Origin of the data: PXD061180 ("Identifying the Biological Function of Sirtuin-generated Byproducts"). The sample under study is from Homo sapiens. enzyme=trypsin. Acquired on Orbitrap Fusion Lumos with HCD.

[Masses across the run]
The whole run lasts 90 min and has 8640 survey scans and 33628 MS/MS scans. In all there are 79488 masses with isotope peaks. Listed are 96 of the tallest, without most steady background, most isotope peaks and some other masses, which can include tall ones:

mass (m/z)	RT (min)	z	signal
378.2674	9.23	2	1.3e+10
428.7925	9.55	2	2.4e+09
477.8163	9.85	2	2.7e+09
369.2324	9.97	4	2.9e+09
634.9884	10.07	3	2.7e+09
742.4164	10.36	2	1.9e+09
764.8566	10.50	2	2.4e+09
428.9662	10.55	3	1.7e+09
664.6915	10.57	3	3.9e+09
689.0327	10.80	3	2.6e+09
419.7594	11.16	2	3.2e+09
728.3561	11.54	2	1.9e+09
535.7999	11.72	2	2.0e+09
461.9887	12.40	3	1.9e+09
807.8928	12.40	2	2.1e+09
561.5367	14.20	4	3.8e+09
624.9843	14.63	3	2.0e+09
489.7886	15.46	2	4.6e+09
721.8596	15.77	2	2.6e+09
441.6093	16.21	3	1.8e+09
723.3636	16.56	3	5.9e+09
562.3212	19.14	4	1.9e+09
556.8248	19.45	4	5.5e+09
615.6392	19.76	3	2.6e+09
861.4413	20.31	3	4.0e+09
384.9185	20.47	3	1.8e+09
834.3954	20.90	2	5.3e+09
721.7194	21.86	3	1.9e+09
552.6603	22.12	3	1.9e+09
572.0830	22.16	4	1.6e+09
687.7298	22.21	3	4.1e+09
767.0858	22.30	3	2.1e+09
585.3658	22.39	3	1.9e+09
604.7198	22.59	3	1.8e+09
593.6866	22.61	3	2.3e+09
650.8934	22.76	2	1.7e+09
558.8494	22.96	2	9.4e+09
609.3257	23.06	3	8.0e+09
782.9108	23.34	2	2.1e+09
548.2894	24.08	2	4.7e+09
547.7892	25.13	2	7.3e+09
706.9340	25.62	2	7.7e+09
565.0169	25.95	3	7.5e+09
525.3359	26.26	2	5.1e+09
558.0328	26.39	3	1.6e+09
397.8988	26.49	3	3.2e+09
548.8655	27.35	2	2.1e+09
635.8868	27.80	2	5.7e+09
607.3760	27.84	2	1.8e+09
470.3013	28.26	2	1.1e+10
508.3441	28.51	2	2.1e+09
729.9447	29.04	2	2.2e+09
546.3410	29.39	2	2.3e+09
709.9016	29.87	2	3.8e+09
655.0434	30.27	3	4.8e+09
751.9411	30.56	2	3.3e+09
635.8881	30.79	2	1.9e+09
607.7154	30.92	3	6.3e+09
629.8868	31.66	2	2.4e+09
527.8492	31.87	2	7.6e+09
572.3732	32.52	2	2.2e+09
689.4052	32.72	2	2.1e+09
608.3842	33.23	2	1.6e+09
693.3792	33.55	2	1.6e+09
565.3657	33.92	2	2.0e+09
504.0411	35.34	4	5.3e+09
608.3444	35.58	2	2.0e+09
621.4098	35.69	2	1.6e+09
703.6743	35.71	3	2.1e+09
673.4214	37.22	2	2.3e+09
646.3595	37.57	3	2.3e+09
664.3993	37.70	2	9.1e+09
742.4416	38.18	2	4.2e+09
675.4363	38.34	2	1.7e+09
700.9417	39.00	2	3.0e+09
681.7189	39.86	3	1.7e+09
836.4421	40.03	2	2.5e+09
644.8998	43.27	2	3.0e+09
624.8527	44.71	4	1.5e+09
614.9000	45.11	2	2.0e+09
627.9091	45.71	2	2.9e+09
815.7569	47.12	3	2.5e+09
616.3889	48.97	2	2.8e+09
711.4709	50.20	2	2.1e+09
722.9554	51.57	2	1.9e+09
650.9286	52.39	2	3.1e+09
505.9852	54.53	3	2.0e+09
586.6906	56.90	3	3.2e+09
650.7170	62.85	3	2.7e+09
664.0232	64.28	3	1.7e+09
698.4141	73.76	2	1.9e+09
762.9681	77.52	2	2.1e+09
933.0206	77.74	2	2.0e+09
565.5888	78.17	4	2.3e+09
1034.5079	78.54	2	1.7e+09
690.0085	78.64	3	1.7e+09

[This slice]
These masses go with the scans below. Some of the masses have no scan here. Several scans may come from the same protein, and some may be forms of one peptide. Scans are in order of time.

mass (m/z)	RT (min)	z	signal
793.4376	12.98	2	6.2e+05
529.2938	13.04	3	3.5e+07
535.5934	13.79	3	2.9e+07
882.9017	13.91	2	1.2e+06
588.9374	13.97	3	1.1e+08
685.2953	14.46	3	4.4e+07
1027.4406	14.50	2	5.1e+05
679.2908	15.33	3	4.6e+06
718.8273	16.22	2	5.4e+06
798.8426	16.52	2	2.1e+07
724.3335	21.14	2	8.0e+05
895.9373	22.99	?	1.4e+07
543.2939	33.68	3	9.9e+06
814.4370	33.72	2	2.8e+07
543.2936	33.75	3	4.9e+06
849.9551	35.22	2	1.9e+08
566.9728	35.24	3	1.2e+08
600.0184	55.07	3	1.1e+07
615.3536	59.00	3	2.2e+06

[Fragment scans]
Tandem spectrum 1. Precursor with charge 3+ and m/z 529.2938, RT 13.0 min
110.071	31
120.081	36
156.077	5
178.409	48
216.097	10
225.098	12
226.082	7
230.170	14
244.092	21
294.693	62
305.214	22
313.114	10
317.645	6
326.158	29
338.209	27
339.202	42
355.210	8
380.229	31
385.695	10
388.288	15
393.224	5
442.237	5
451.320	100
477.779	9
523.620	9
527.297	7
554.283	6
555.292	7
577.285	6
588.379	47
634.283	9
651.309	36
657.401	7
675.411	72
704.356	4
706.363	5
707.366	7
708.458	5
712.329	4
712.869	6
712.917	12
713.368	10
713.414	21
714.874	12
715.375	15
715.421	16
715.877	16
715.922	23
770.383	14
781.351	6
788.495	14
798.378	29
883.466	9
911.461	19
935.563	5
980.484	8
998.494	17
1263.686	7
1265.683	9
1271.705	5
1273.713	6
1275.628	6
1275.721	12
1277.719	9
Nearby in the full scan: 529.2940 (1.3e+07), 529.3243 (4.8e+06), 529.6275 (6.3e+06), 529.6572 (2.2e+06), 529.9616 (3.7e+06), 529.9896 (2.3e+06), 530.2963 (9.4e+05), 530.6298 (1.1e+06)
Proposed peptide: [TMTpro]-NECFLSHK[TMTpro] (0.99)
Protein: Albumin (ALB, P02769, Bos taurus), a common contaminant
Ions assigned: 110.071 -> H immonium, 120.081 -> F immonium, 225.098 -> internal SH, 294.693 -> y2(2+), 305.214 -> intact tag, 338.209 -> y3(2+), 451.320 -> y1, 523.620 -> precursor-NH3(3+), 588.379 -> y2, 634.283 -> b3-NH3, 651.309 -> b3, 657.401 -> y3-H2O, 675.411 -> y3, 770.383 -> a4, 781.351 -> b4-NH3, 788.495 -> y4, 798.378 -> b4, 883.466 -> a5, 911.461 -> b5, 935.563 -> y5, 980.484 -> b6-H2O, 998.494 -> b6

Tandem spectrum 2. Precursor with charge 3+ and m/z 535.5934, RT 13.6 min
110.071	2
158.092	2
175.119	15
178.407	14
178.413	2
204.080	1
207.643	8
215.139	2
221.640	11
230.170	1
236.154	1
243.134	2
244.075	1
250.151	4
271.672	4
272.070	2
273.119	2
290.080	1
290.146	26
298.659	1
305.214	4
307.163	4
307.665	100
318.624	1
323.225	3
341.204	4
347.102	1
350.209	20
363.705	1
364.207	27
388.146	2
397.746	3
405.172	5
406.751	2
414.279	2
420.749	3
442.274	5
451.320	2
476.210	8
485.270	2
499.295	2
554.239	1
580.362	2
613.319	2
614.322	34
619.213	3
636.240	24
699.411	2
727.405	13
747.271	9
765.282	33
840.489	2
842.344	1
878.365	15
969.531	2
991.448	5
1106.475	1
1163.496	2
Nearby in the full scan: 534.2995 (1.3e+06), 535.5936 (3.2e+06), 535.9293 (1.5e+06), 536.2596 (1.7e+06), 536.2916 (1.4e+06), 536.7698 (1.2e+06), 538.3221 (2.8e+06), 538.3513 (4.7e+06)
Proposed peptide: [TMTpro]-HGDLLEC[Carbamidomethyl]ADDR (0.99)
Protein: Albumin (ALB, P02769, Bos taurus), a common contaminant
Ions assigned: 110.071 -> H immonium, 158.092 -> y1-NH3, 175.119 -> y1, 215.139 -> internal LE-CO, 221.640 -> b1(2+), 243.134 -> internal LE, 250.151 -> b2(2+), 272.070 -> internal EC[Carbamidomethyl]-H2O, 273.119 -> y2-NH3, 290.080 -> internal EC[Carbamidomethyl], 290.146 -> y2, 298.659 -> b3-H2O(2+), 305.214 -> intact tag, 307.665 -> b3(2+), 318.624 -> y5(2+), 347.102 -> internal C[Carbamidomethyl]AD, 364.207 -> b4(2+), 388.146 -> y3-NH3, 405.172 -> y3, 414.279 -> a1, 420.749 -> b5(2+), 442.274 -> b1, 476.210 -> y4, 485.270 -> b6(2+), 499.295 -> b2, 614.322 -> b3, 619.213 -> y5-NH3, 636.240 -> y5, 699.411 -> a4, 727.405 -> b4, 747.271 -> y6-H2O, 765.282 -> y6, 840.489 -> b5, 878.365 -> y7, 969.531 -> b6, 991.448 -> y8, 1106.475 -> y9, 1163.496 -> y10

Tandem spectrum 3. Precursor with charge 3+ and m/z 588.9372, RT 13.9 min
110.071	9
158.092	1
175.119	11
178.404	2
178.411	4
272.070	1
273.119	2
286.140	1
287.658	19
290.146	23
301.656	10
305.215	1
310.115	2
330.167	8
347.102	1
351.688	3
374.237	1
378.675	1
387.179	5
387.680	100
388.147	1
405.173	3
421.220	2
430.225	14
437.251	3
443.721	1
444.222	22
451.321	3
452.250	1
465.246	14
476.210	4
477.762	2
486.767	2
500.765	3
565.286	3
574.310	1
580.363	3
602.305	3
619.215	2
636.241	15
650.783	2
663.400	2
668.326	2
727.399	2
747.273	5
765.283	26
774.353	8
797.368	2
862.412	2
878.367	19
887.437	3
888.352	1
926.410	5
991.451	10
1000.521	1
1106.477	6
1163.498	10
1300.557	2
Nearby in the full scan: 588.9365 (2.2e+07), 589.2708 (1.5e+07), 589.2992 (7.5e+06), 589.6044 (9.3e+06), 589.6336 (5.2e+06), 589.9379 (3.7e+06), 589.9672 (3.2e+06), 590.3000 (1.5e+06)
Against scan 2, this peptide measures about 160.03 Da heavier. Recurring here: that scan's y3, y4, y5, y6, y7, y8, y9 and y10. Moved by the same mass, divided by the ion's charge: that scan's b1 to 602.305 (b2 here), b1(2+) to 301.656 (b2(2+) here), b2(2+) to 330.167 (b3(2+) here), b3 to 774.353 (b4 here), b3(2+) to 387.680 (b4(2+) here).
Proposed peptide: [TMTpro]-C[Carbamidomethyl]HGDLLEC[Carbamidomethyl]ADDR (0.99)
Protein: Albumin (ALB, P02769, Bos taurus), a common contaminant
Ions assigned: 110.071 -> H immonium, 158.092 -> y1-NH3, 175.119 -> y1, 273.119 -> y2-NH3, 286.140 -> internal GDL, 290.146 -> y2, 301.656 -> b2(2+), 305.215 -> intact tag, 310.115 -> y5-NH3(2+), 330.167 -> b3(2+), 347.102 -> internal C[Carbamidomethyl]AD, 378.675 -> b4-H2O(2+), 387.680 -> b4(2+), 388.147 -> y3-NH3, 405.173 -> y3, 437.251 -> a1, 444.222 -> b5(2+), 465.246 -> b1, 476.210 -> y4, 500.765 -> b6(2+), 565.286 -> b7(2+), 574.310 -> a2, 602.305 -> b2, 619.215 -> y5-NH3, 636.241 -> y5, 650.783 -> y11(2+), 747.273 -> y6-H2O, 765.283 -> y6, 774.353 -> b4, 878.367 -> y7, 887.437 -> b5, 991.451 -> y8, 1000.521 -> b6, 1106.477 -> y9, 1163.498 -> y10, 1300.557 -> y11

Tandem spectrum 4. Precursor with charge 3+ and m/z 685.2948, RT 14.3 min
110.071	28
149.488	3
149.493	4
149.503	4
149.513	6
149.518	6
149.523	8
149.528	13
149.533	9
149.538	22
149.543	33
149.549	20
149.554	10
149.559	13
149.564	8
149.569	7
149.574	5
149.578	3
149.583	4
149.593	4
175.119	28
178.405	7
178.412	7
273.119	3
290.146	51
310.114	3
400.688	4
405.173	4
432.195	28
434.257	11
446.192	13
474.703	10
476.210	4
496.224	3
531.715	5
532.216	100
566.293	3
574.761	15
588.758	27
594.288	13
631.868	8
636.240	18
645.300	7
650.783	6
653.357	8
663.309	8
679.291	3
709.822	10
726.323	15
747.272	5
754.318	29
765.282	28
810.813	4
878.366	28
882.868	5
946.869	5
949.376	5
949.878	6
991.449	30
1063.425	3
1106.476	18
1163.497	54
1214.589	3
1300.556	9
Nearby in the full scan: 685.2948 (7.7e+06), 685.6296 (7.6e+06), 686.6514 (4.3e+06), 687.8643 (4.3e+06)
Compared with scan 3, this peptide measures about 289.07 Da heavier. The peaks in common include scan 3's y5, y6, y7, y8, y9, y10, y11 and y11(2+). Shifted by that mass, divided by the ion's charge: scan 3's b1 to 754.318 (b3 here), b2(2+) to 446.192 (b4(2+) here), b3(2+) to 474.703 (b5(2+) here), b4 to 1063.425 (b6 here), b4(2+) to 532.216 (b6(2+) here).
Proposed peptide: [TMTpro]-EC[Carbamidomethyl]C[Carbamidomethyl]HGDLLEC[Carbamidomethyl]ADDR (0.99)
Protein: Albumin (ALB, P02769, Bos taurus), a common contaminant
Ions assigned: 110.071 -> H immonium, 175.119 -> y1, 273.119 -> y2-NH3, 290.146 -> y2, 310.114 -> y5-NH3(2+), 405.173 -> y3, 434.257 -> b1, 446.192 -> b4(2+), 474.703 -> b5(2+), 476.210 -> y4, 496.224 -> y8(2+), 532.216 -> b6(2+), 566.293 -> a2, 588.758 -> b7(2+), 594.288 -> b2, 636.240 -> y5, 645.300 -> b8(2+), 650.783 -> y11(2+), 679.291 -> precursor-H2O(3+), 709.822 -> b9(2+), 726.323 -> a3, 747.272 -> y6-H2O, 754.318 -> b3, 765.282 -> y6, 810.813 -> y13(2+), 878.366 -> y7, 882.868 -> b12(2+), 991.449 -> y8, 1063.425 -> b6, 1106.476 -> y9, 1163.497 -> y10, 1300.556 -> y11

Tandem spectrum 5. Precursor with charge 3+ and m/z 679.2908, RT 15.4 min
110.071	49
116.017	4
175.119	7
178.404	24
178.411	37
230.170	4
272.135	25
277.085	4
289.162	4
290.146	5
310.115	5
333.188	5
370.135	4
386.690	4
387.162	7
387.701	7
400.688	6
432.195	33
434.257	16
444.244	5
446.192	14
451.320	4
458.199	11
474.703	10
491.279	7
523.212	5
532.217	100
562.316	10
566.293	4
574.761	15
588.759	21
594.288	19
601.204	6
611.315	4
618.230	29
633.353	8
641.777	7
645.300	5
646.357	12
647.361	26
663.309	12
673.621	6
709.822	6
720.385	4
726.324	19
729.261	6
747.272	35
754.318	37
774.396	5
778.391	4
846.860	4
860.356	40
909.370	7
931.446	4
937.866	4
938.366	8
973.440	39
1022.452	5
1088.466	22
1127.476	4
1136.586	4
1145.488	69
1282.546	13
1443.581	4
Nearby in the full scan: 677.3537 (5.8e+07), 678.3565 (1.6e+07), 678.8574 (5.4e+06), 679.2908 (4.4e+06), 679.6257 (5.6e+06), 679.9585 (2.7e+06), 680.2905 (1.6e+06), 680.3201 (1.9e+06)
Compared with scan 4, the neutral mass is about 18.01 Da lighter. Recurring here: scan 4's b3, b4(2+), b5(2+), b6(2+), b7(2+), b8(2+), b9(2+) and y1. Moved by the same mass: that scan's y2 to 272.135, y3 to 387.162, y4 to 458.199, y5 to 618.230, y6 to 747.272.
Proposed peptide: [TMTpro]-EC[Carbamidomethyl]C[Carbamidomethyl]HGDLLEC[Carbamidomethyl]ADD[Dehydrated]R (0.50); else [TMTpro]-EC[Carbamidomethyl]C[Carbamidomethyl]HGDLLEC[Carbamidomethyl]AD[Dehydrated]DR (0.35)
These differ only in where the modification sits.
Protein: Albumin (ALB, P02769, Bos taurus), a common contaminant
Ions assigned (best match): 110.071 -> H immonium, 175.119 -> y1, 272.135 -> y2, 310.115 -> internal HGD, 370.135 -> y3-NH3, 387.162 -> y3, 434.257 -> b1, 446.192 -> b4(2+), 458.199 -> y4, 474.703 -> b5(2+), 523.212 -> b6-H2O(2+), 532.217 -> b6(2+), 566.293 -> a2, 588.759 -> b7(2+), 594.288 -> b2, 601.204 -> y5-NH3, 618.230 -> y5, 641.777 -> y11(2+), 645.300 -> b8(2+), 673.621 -> precursor-NH3(3+), 709.822 -> b9(2+), 726.324 -> a3, 729.261 -> y6-H2O, 747.272 -> y6, 754.318 -> b3, 860.356 -> y7, 973.440 -> y8, 1088.466 -> y9, 1127.476 -> y10-H2O, 1145.488 -> y10, 1282.546 -> y11

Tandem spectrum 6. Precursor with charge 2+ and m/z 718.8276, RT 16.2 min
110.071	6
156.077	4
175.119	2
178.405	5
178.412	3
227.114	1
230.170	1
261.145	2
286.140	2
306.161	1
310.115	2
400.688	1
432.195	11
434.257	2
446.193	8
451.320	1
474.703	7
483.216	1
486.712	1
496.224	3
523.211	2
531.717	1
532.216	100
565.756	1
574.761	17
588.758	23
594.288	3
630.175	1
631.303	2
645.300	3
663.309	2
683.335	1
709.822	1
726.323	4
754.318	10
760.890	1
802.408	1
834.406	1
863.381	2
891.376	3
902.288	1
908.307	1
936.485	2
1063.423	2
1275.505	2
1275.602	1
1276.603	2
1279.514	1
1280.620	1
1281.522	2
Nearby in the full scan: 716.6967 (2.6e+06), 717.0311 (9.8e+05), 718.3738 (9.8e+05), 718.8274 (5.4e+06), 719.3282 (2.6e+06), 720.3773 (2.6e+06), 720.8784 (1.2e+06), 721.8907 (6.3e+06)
Against scan 4, this peptide measures about 617.22 Da lighter. The peaks in common include scan 4's b2, b3, b4(2+), b5(2+), b6, b6(2+), b7(2+) and b8(2+). Shifted by that mass: scan 4's y7 to 261.145 (y2 here), y11 to 683.335 (y6 here).
Proposed peptide: [TMTpro]-EC[Carbamidomethyl]C[Carbamidomethyl]HGDLLE (0.99)
Protein: Albumin (ALB, P02769, Bos taurus), a common contaminant
Ions assigned: 110.071 -> H immonium, 261.145 -> y2, 286.140 -> internal GDL, 310.115 -> internal HGD, 434.257 -> b1, 446.193 -> b4(2+), 474.703 -> b5(2+), 523.211 -> b6-H2O(2+), 532.216 -> b6(2+), 588.758 -> b7(2+), 594.288 -> b2, 645.300 -> b8(2+), 683.335 -> y6, 709.822 -> precursor-H2O(2+), 726.323 -> a3, 754.318 -> b3, 863.381 -> a4, 891.376 -> b4, 1063.423 -> b6

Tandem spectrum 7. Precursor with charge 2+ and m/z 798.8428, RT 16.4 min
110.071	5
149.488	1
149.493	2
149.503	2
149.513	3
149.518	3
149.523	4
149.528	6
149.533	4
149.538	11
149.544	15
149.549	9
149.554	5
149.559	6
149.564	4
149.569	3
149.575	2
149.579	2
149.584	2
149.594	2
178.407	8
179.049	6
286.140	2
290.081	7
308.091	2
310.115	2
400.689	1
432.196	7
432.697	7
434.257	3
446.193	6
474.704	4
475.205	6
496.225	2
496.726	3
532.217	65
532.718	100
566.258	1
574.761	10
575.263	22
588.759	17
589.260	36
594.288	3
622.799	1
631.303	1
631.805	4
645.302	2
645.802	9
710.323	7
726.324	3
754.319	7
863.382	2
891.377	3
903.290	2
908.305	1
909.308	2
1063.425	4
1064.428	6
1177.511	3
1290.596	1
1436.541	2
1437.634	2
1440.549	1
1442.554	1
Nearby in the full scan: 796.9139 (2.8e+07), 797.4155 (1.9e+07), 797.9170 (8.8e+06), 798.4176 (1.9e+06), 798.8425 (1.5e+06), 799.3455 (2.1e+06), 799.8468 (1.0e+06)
Relative to scan 6, the neutral mass is about 160.03 Da heavier. Recurring here: that scan's b2, b3, b4, b5(2+), b6, b6(2+), b7(2+) and b8(2+).
Proposed peptide: [TMTpro]-EC[Carbamidomethyl]C[Carbamidomethyl]HGDLLEC[Carbamidomethyl] (0.99)
Protein: Albumin (ALB, P02769, Bos taurus), a common contaminant
Ions assigned: 110.071 -> H immonium, 179.049 -> y1, 286.140 -> internal GDL, 290.081 -> y2-H2O, 308.091 -> y2, 310.115 -> internal HGD, 434.257 -> b1, 474.704 -> b5(2+), 532.217 -> b6(2+), 588.759 -> b7(2+), 594.288 -> b2, 645.302 -> b8(2+), 726.324 -> a3, 754.319 -> b3, 863.382 -> a4, 891.377 -> b4, 1063.425 -> b6

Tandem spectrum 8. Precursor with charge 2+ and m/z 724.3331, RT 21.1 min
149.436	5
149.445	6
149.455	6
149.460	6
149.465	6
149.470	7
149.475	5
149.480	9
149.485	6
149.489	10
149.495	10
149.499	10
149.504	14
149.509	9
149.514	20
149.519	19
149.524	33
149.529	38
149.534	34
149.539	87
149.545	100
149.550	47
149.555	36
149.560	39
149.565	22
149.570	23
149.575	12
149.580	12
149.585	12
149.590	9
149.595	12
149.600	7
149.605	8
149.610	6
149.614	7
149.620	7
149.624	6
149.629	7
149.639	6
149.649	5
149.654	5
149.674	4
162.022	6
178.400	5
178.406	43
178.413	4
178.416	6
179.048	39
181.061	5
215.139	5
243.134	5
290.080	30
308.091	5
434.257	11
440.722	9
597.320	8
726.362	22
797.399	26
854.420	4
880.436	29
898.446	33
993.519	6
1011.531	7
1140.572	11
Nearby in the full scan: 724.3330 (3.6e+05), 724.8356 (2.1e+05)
Proposed peptide: [TMTpro]-EYEATLEEC[Carbamidomethyl] (0.99)
Protein: Albumin (ALB, P02769, Bos taurus), a common contaminant
Ions assigned: 179.048 -> y1, 290.080 -> y2-H2O, 308.091 -> y2, 434.257 -> b1, 597.320 -> b2, 726.362 -> b3, 797.399 -> b4, 880.436 -> b5-H2O, 898.446 -> b5, 993.519 -> b6-H2O, 1011.531 -> b6, 1140.572 -> b7

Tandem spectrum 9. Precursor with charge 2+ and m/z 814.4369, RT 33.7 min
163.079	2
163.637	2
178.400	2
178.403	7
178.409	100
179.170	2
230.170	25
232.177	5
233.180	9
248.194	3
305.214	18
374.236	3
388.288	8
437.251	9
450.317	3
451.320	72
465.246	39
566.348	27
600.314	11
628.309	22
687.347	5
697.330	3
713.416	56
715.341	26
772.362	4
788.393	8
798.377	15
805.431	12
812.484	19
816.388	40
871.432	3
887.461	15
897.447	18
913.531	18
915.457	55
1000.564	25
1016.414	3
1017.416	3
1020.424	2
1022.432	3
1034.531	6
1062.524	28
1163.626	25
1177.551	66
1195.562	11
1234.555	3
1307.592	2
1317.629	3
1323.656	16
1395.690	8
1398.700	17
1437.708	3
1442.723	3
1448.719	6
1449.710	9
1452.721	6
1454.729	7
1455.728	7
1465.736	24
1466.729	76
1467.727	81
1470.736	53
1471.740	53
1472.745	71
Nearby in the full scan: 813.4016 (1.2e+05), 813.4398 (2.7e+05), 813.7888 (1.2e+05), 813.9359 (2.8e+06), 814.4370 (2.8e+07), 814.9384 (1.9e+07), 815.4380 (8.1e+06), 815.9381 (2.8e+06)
Proposed peptide: [TMTpro]-C[Carbamidomethyl]YSTVFDK[TMTpro] (0.99)
Protein: Albumin (ALB, P02769, Bos taurus), a common contaminant
Ions assigned: 305.214 -> intact tag, 437.251 -> a1, 451.320 -> y1, 465.246 -> b1, 566.348 -> y2, 600.314 -> a2, 628.309 -> b2, 687.347 -> a3, 697.330 -> b3-H2O, 713.416 -> y3, 715.341 -> b3, 788.393 -> a4, 798.377 -> b4-H2O, 805.431 -> precursor-H2O(2+), 812.484 -> y4, 816.388 -> b4, 887.461 -> a5, 897.447 -> b5-H2O, 913.531 -> y5, 915.457 -> b5, 1000.564 -> y6, 1034.531 -> a6, 1062.524 -> b6, 1163.626 -> y7, 1177.551 -> b7

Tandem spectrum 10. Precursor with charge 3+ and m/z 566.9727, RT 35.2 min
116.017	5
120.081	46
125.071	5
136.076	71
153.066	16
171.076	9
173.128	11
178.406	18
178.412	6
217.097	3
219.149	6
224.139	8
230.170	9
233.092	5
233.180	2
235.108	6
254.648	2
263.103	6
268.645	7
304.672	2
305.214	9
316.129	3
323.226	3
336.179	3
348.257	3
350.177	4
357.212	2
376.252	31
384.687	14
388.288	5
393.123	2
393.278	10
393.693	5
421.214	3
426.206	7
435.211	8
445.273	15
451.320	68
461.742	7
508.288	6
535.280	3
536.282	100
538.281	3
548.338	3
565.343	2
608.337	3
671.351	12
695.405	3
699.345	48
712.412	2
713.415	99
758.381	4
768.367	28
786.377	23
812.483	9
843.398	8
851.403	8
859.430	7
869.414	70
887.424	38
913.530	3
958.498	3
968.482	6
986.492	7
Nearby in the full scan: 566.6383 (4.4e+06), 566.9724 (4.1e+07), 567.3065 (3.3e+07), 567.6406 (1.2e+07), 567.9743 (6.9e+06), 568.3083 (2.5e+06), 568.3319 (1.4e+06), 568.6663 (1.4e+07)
Relative to scan 9, the neutral mass is about 71.04 Da heavier. The peaks in common include that scan's y1, y3, y4 and y5. Shifted by that mass: that scan's b1 to 536.282 (b2 here), b2 to 699.345 (b3 here), b3 to 786.377 (b4 here), b4 to 887.424 (b5 here), b5 to 986.492 (b6 here).
Proposed peptide: [TMTpro]-AC[Carbamidomethyl]YSTVFDK[TMTpro] (0.99)
Protein: Albumin (ALB, P02769, Bos taurus), a common contaminant
Ions assigned: 120.081 -> F immonium, 136.076 -> Y immonium, 235.108 -> internal FD-CO, 263.103 -> internal FD, 305.214 -> intact tag, 348.257 -> a1, 357.212 -> y3(2+), 376.252 -> b1, 451.320 -> y1, 508.288 -> a2, 536.282 -> b2, 548.338 -> y2-H2O, 671.351 -> a3, 695.405 -> y3-H2O, 699.345 -> b3, 713.415 -> y3, 758.381 -> a4, 768.367 -> b4-H2O, 786.377 -> b4, 812.483 -> y4, 859.430 -> a5, 869.414 -> b5-H2O, 887.424 -> b5, 913.530 -> y5, 958.498 -> a6, 968.482 -> b6-H2O, 986.492 -> b6

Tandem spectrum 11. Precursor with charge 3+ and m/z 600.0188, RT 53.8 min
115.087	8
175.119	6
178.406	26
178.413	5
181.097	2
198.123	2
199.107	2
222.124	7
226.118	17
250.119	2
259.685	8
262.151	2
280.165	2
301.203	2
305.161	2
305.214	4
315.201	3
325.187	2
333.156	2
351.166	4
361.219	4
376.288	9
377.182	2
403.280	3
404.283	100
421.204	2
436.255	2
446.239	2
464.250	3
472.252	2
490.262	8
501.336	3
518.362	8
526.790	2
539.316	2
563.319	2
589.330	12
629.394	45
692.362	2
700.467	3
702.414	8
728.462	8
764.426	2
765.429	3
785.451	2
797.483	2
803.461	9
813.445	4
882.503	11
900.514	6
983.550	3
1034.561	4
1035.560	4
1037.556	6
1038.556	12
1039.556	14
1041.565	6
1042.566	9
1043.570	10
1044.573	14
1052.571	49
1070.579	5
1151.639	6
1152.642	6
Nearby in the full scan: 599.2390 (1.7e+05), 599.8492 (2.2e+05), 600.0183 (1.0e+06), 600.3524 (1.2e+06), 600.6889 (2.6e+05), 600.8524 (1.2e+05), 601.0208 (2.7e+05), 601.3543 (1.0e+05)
Proposed peptide: [TMTpro]-VPQVST[Dehydrated]PTLVEVSR (0.70); else [TMTpro]-VPQVS[Dehydrated]TPTLVEVSR (0.15)
These differ only in where the modification sits.
Protein: Albumin (ALB, P02769, Bos taurus), a common contaminant
Ions assigned (best match): 175.119 -> y1, 181.097 -> internal T[Dehydrated]P, 198.123 -> internal PQ-CO, 199.107 -> internal PT, 226.118 -> internal PQ, 262.151 -> y2, 305.214 -> intact tag, 325.187 -> internal PQV, 361.219 -> y3, 376.288 -> a1, 404.283 -> b1, 472.252 -> y4-H2O, 490.262 -> y4, 501.336 -> b2, 526.790 -> y10-H2O(2+), 589.330 -> y5, 629.394 -> b3, 700.467 -> a4, 702.414 -> y6, 728.462 -> b4, 785.451 -> y7-H2O, 797.483 -> b5-H2O, 803.461 -> y7, 882.503 -> y8-H2O, 900.514 -> y8, 983.550 -> y9, 1052.571 -> y10-H2O, 1070.579 -> y10, 1151.639 -> y11-H2O, 1152.642 -> y11-H2O M+1

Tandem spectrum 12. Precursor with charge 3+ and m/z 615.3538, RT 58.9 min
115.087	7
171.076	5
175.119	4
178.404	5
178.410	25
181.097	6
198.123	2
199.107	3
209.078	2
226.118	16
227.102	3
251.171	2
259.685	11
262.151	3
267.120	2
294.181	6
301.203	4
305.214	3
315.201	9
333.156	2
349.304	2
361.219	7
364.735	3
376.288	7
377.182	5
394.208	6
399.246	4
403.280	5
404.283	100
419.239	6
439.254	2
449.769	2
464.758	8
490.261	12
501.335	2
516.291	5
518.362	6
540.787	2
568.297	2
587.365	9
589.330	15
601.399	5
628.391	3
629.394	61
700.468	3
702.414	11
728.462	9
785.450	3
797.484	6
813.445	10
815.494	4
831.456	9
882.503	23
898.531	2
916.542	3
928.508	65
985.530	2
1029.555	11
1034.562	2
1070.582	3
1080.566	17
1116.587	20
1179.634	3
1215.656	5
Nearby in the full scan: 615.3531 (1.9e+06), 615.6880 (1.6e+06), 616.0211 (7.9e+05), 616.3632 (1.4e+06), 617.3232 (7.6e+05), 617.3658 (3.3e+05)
Proposed peptide: [TMTpro]-VPQVSTPT[Formyl]LVEVSR (0.90)
Protein: Albumin (ALB, P02769, Bos taurus), a common contaminant
Ions assigned: 175.119 -> y1, 181.097 -> internal TP-H2O, 198.123 -> internal PQ-CO, 199.107 -> internal TP, 226.118 -> internal PQ, 227.102 -> internal PT[Formyl], 262.151 -> y2, 305.214 -> intact tag, 361.219 -> y3, 376.288 -> a1, 404.283 -> b1, 439.254 -> internal PT[Formyl]LV, 464.758 -> y8(2+), 490.261 -> y4, 501.335 -> b2, 568.297 -> internal PT[Formyl]LVE, 589.330 -> y5, 601.399 -> a3, 629.394 -> b3, 700.468 -> a4, 702.414 -> y6, 728.462 -> b4, 797.484 -> b5-H2O, 813.445 -> y7-H2O, 815.494 -> b5, 831.456 -> y7, 898.531 -> b6-H2O, 916.542 -> b6, 928.508 -> y8, 1029.555 -> y9, 1116.587 -> y10, 1215.656 -> y11

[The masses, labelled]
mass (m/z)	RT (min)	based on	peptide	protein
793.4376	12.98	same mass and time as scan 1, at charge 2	[TMTpro]-NECFLSHK[TMTpro]	ALB of Bos taurus, a contaminant
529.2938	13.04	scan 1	[TMTpro]-NECFLSHK[TMTpro]	ALB of Bos taurus, a contaminant
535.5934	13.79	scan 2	[TMTpro]-HGDLLEC[Carbamidomethyl]ADDR	ALB of Bos taurus, a contaminant
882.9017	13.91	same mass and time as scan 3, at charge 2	[TMTpro]-C[Carbamidomethyl]HGDLLEC[Carbamidomethyl]ADDR	ALB of Bos taurus, a contaminant
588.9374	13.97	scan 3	[TMTpro]-C[Carbamidomethyl]HGDLLEC[Carbamidomethyl]ADDR	ALB of Bos taurus, a contaminant
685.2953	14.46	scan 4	[TMTpro]-EC[Carbamidomethyl]C[Carbamidomethyl]HGDLLEC[Carbamidomethyl]ADDR	ALB of Bos taurus, a contaminant
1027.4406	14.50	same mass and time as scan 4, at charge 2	[TMTpro]-EC[Carbamidomethyl]C[Carbamidomethyl]HGDLLEC[Carbamidomethyl]ADDR	ALB of Bos taurus, a contaminant
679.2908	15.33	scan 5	[TMTpro]-EC[Carbamidomethyl]C[Carbamidomethyl]HGDLLEC[Carbamidomethyl]ADD[Dehydrated]R (site uncertain)	ALB of Bos taurus, a contaminant
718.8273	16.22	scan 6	[TMTpro]-EC[Carbamidomethyl]C[Carbamidomethyl]HGDLLE	ALB of Bos taurus, a contaminant
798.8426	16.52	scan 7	[TMTpro]-EC[Carbamidomethyl]C[Carbamidomethyl]HGDLLEC[Carbamidomethyl]	ALB of Bos taurus, a contaminant
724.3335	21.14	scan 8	[TMTpro]-EYEATLEEC[Carbamidomethyl]	ALB of Bos taurus, a contaminant
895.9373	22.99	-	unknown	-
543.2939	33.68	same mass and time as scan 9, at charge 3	[TMTpro]-C[Carbamidomethyl]YSTVFDK[TMTpro]	ALB of Bos taurus, a contaminant
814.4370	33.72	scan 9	[TMTpro]-C[Carbamidomethyl]YSTVFDK[TMTpro]	ALB of Bos taurus, a contaminant
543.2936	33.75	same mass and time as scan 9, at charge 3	[TMTpro]-C[Carbamidomethyl]YSTVFDK[TMTpro]	ALB of Bos taurus, a contaminant
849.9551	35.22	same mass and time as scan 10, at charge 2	[TMTpro]-AC[Carbamidomethyl]YSTVFDK[TMTpro]	ALB of Bos taurus, a contaminant
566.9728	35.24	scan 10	[TMTpro]-AC[Carbamidomethyl]YSTVFDK[TMTpro]	ALB of Bos taurus, a contaminant
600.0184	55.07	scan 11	[TMTpro]-VPQVST[Dehydrated]PTLVEVSR (site uncertain)	ALB of Bos taurus, a contaminant
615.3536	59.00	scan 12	[TMTpro]-VPQVSTPT[Formyl]LVEVSR	ALB of Bos taurus, a contaminant

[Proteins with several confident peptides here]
- Scans 1, 2, 3, 4, 5, 6, 7, 8, 9, 10, 11 and 12: 10 peptides of Albumin (ALB, P02769, Bos taurus), a common contaminant. These scans cover residues 123-130, 267-280, 375-383, 391-399 and 438-451 of its 607 residues.